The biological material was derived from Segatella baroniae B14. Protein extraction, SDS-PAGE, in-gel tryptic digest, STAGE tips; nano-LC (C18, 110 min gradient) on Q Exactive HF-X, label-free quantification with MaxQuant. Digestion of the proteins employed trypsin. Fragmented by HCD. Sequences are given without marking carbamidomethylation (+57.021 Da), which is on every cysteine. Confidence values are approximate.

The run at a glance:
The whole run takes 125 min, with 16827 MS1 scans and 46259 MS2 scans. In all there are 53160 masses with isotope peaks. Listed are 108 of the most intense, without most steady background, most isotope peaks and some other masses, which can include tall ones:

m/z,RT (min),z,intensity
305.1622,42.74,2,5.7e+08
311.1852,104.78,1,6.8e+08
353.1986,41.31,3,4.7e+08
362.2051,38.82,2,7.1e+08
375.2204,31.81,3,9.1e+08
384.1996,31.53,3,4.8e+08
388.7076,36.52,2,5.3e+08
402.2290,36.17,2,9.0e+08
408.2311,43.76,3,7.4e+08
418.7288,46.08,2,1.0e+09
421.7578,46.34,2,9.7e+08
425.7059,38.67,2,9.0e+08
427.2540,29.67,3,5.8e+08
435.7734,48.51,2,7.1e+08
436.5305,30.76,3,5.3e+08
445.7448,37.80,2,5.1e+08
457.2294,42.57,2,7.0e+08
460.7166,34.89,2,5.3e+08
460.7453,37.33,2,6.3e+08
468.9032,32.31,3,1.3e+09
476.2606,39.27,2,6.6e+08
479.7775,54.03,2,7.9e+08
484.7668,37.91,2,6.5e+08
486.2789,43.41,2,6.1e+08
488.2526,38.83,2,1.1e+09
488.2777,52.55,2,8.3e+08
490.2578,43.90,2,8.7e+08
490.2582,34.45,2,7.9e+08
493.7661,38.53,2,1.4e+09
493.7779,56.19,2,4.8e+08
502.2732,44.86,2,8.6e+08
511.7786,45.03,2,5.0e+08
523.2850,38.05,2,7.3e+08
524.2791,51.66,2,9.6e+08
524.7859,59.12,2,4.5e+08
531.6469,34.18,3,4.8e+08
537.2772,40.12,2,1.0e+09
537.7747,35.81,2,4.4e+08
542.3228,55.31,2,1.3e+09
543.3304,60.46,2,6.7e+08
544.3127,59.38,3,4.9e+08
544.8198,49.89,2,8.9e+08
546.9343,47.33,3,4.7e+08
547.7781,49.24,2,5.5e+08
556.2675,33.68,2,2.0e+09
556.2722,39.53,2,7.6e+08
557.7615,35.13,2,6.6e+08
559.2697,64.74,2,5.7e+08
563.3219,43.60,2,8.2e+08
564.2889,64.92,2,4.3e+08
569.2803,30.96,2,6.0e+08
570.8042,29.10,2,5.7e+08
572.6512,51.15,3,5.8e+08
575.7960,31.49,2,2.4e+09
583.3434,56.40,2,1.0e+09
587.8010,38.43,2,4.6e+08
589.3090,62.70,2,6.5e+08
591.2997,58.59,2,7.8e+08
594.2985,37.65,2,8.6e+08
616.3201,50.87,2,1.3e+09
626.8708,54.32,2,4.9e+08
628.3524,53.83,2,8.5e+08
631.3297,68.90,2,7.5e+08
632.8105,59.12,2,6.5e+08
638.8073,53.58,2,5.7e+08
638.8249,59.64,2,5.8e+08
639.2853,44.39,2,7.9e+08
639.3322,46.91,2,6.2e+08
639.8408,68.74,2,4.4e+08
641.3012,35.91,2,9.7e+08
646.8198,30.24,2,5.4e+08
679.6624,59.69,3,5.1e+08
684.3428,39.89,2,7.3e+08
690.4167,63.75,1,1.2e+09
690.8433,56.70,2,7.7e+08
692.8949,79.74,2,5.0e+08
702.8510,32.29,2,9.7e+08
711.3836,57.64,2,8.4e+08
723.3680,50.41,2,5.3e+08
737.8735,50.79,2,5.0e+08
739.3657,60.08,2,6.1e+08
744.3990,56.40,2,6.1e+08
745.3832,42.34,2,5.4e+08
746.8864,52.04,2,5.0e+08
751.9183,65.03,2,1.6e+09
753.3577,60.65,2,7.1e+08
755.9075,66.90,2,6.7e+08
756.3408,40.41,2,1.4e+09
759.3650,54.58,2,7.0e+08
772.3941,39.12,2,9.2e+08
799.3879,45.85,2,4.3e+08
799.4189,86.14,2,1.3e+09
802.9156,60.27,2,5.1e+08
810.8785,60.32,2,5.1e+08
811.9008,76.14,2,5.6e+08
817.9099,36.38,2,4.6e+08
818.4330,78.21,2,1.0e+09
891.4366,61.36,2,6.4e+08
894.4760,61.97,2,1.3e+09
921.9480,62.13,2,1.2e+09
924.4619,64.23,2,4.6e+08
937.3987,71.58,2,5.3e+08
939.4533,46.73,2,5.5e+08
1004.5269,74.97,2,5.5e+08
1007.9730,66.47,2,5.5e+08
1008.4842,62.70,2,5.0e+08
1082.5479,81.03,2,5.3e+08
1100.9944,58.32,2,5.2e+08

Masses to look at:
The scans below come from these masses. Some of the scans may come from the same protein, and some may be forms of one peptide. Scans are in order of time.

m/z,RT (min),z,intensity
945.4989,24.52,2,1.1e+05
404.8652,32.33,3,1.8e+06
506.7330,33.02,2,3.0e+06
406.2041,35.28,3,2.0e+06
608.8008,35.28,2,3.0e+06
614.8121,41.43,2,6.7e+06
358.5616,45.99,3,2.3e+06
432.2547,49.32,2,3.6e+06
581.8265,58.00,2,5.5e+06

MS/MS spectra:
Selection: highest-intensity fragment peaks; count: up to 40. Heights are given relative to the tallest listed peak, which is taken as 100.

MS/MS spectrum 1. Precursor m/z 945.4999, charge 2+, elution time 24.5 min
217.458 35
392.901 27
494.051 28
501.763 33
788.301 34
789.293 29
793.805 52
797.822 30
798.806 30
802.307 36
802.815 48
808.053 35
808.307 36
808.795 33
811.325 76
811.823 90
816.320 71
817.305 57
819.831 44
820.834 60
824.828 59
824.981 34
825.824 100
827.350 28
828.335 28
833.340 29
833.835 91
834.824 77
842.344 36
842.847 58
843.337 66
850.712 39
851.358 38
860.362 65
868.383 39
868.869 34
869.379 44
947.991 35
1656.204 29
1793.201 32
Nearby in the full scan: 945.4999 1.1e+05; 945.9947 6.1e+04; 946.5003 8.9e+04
Ion assignments: no ion series assigned
Possible peptides: no reliable match

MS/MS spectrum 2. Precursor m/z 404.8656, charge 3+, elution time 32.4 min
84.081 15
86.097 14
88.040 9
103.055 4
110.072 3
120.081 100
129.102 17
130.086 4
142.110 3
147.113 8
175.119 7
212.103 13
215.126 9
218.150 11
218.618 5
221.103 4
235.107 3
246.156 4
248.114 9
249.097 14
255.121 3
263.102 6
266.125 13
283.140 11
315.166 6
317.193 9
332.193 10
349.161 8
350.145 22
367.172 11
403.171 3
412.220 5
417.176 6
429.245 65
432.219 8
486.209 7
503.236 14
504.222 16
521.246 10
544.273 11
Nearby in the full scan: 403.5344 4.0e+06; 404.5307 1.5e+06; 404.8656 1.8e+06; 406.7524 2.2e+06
Ion assignments: 147.113 = y1; 218.150 = y2; 332.193 = y3; 429.245 = y4; 215.126 = y4^2; 544.273 = y5; 266.125 = b2; 367.172 = b3; 521.246 = b5; 129.102 = y1-18; 130.086 = y1-17; 315.166 = y3-17; 412.220 = y4-17; 248.114 = b2-18; 249.097 = b2-17; 349.161 = b3-18; 350.145 = b3-17; 503.236 = b5-18; 504.222 = b5-17; 212.103 = internal PN; 235.107 = internal FD-28; 263.102 = internal FD; 283.140 = internal PNA; 417.176 = internal PGFD; 84.081 = imm. K-17; 88.040 = imm. D; 110.072 = imm. H; 120.081 = imm. F
Possible peptides:
1) QHTPGFDPNAK at M+1 (very high)

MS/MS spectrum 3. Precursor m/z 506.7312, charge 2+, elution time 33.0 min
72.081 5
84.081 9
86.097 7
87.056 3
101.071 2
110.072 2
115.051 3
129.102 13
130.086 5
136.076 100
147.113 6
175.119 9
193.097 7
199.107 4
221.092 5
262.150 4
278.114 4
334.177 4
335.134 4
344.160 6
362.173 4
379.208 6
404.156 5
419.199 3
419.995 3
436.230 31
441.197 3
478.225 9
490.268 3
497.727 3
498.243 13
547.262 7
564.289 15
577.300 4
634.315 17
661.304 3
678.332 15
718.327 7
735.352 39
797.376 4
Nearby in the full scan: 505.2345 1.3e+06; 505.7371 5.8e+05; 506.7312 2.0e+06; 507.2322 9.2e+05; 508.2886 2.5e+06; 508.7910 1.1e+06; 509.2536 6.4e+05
Ion assignments: 175.119 = y1; 379.208 = y3; 436.230 = y4; 564.289 = y5; 678.332 = y6; 735.352 = y7; 478.225 = y9^2; 115.051 = b2; 278.114 = b3; 335.134 = b4; 419.199 = y4-17; 547.262 = y5-17; 661.304 = y6-17; 718.327 = y7-17; 441.197 = y8-17^2; 87.056 = a2; 497.727 = precursor-18^2; 193.097 = internal GY-28; 221.092 = internal GY; 101.071 = imm. Q; 136.076 = imm. Y
Possible peptides:
1) GGYGNQGGFR (very high)

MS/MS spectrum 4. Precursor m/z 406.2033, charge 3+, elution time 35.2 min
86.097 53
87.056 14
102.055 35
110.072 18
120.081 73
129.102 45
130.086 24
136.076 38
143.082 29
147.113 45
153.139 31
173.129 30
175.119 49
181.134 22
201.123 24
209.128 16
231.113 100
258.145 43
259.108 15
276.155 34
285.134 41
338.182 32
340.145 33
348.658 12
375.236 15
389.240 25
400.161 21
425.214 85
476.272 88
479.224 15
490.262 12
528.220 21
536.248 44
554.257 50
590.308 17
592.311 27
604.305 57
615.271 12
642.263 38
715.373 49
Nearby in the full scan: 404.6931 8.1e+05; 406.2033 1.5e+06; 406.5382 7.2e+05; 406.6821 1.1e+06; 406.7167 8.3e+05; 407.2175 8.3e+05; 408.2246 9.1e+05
Ion assignments: 147.113 = y1; 276.155 = y2; 389.240 = y3; 476.272 = y4; 285.134 = b2; 400.161 = b3; 528.220 = b4; 642.263 = b5; 129.102 = y1-18; 130.086 = y1-17; 258.145 = y2-18; 86.097 = imm. L/I; 87.056 = imm. N; 102.055 = imm. E; 110.072 = imm. H; 120.081 = imm. F
Possible peptides:
1) FHDQNVSLEK (very high)

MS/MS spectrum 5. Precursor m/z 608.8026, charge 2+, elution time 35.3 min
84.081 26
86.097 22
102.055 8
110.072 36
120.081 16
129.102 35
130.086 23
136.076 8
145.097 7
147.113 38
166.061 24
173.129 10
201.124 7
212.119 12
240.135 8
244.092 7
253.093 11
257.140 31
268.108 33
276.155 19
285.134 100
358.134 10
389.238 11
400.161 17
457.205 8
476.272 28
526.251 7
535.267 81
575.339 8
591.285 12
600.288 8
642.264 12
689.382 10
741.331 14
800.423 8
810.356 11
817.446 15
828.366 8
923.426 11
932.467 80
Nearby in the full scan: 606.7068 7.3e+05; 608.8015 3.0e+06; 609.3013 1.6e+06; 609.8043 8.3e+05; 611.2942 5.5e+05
Same neutral mass as scan 4, at another charge and at about the same time. Shared peaks include scan 4's b2, b3, b5, y1, y2, y3 and y4.
Ion assignments: 147.113 = y1; 276.155 = y2; 389.238 = y3; 476.272 = y4; 575.339 = y5; 689.382 = y6; 817.446 = y7; 932.467 = y8; 535.267 = y9^2; 285.134 = b2; 400.161 = b3; 642.264 = b5; 741.331 = b6; 828.366 = b7; 129.102 = y1-18; 130.086 = y1-17; 810.356 = b7-18; 257.140 = a2; 600.288 = precursor-17^2; 173.129 = internal SL-28; 201.124 = internal SL; 244.092 = internal DQ; 253.093 = internal HD; 358.134 = internal DQN; 457.205 = internal DQNV; 84.081 = imm. K-17; 86.097 = imm. L/I; 102.055 = imm. E; 110.072 = imm. H; 120.081 = imm. F
Possible peptides:
1) FHDQNVSLEK (very high)

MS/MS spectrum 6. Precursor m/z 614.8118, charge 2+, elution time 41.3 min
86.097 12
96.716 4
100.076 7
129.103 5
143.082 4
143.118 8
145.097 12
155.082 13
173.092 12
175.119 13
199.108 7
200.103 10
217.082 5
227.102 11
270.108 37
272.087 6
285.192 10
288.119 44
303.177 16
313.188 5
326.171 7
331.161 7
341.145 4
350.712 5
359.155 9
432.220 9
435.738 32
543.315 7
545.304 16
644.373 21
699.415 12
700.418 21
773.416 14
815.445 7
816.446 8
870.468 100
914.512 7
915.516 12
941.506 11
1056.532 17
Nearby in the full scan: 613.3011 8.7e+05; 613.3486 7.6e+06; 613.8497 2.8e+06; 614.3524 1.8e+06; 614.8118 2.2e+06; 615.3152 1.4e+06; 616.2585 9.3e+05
Ion assignments: 175.119 = y1; 303.177 = y2; 432.220 = y3; 545.304 = y4; 644.373 = y5; 773.416 = y6; 870.468 = y7; 435.738 = y7^2; 941.506 = y8; 1056.532 = y9; 173.092 = b2; 288.119 = b3; 359.155 = b4; 155.082 = b2-18; 270.108 = b3-18; 341.145 = b4-18; 145.097 = a2; 331.161 = a4; 199.108 = internal PE-28; 217.082 = internal TD; 227.102 = internal PE; 326.171 = internal PEV; 86.097 = imm. L/I
Possible peptides:
1) ATDAPEVIEQR (very high)

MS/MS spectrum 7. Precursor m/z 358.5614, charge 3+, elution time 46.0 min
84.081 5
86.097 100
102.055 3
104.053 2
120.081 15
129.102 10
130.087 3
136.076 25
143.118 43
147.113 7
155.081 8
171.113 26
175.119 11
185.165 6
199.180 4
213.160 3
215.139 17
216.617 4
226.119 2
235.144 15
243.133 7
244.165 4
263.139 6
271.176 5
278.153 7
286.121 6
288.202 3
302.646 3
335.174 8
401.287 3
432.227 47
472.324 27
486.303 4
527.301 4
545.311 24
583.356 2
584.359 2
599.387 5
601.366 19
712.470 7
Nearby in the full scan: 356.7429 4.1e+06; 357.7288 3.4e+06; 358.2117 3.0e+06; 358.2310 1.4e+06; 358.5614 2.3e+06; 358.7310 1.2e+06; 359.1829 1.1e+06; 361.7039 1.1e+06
Ion assignments: 147.113 = y1; 244.165 = y2; 486.303 = y4; 599.387 = y5; 712.470 = y6; 263.139 = b2; 129.102 = y1-18; 130.087 = y1-17; 235.144 = a2; 84.081 = imm. K-17; 86.097 = imm. L/I; 136.076 = imm. Y
Possible peptides:
1) VYVLLNKPK (very high)

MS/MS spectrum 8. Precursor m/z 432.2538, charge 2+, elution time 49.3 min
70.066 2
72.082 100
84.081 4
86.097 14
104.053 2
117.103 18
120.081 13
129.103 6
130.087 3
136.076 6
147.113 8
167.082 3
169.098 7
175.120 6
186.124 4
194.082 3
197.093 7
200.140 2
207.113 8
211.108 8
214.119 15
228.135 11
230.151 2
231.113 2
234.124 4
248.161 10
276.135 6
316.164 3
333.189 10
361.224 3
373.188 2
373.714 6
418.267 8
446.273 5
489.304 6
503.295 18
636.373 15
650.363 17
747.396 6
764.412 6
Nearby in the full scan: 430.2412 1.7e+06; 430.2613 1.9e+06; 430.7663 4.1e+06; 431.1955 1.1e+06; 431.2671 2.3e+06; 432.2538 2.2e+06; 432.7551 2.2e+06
Ion assignments: 147.113 = y1; 248.161 = y2; 418.267 = y4; 489.304 = y5; 636.373 = y6; 228.135 = b2; 129.103 = y1-18; 130.087 = y1-17; 230.151 = y2-18; 373.714 = y7-18^2; 211.108 = b2-17; 200.140 = a2; 276.135 = internal QF; 72.082 = imm. V; 84.081 = imm. K-17; 86.097 = imm. L/I; 120.081 = imm. F
Possible peptides:
1) VQFAGLTK (high)

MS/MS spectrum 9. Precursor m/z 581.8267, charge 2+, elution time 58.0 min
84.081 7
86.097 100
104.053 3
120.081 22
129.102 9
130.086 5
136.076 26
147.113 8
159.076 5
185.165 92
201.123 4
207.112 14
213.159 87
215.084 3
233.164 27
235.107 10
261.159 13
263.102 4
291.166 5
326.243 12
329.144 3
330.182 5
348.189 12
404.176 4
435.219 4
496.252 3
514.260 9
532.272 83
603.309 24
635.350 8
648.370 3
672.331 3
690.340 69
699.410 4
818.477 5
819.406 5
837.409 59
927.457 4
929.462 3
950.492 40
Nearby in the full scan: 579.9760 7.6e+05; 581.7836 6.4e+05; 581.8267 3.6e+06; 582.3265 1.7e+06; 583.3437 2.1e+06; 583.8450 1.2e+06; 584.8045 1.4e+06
Ion assignments: 147.113 = y1; 291.166 = y3; 348.189 = y4; 435.219 = y5; 532.272 = y6; 603.309 = y7; 690.340 = y8; 837.409 = y9; 950.492 = y10; 213.159 = b2; 326.243 = b3; 129.102 = y1-18; 130.086 = y1-17; 514.260 = y6-18; 672.331 = y8-18; 819.406 = y9-18; 185.165 = a2; 159.076 = internal SA; 207.112 = internal FS-28; 233.164 = internal IF-28; 235.107 = internal FS; 261.159 = internal IF; 329.144 = internal PSGS; 84.081 = imm. K-17; 86.097 = imm. L/I; 120.081 = imm. F
Possible peptides:
1) LVIFSAPSGSGK (very high)

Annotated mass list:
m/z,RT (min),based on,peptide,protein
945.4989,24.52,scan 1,not assigned,-
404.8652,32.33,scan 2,QHTPGFDPNAK at M+1,rluB
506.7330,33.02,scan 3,GGYGNQGGFR,rluB
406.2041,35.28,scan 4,FHDQNVSLEK,rluB
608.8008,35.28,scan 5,FHDQNVSLEK,rluB
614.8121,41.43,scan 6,ATDAPEVIEQR,gmk
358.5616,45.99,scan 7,VYVLLNKPK,rluB
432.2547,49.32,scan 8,VQFAGLTK,rluB
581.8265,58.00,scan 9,LVIFSAPSGSGK,gmk

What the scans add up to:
- Scans 2, 3, 4, 5, 7 and 8: 5 peptides of Pseudouridine synthase B, ribosomal large subunit (rluB, D8DZW4, Segatella baroniae). These scans cover residues 156-176, 244-253, 255-263 and 399-406 of its 431 residues.
- Scans 6 and 9: 2 peptides of Guanylate kinase (gmk, D8DTG5, Segatella baroniae). These scans cover residues 6-17 and 141-151 of its 191 residues.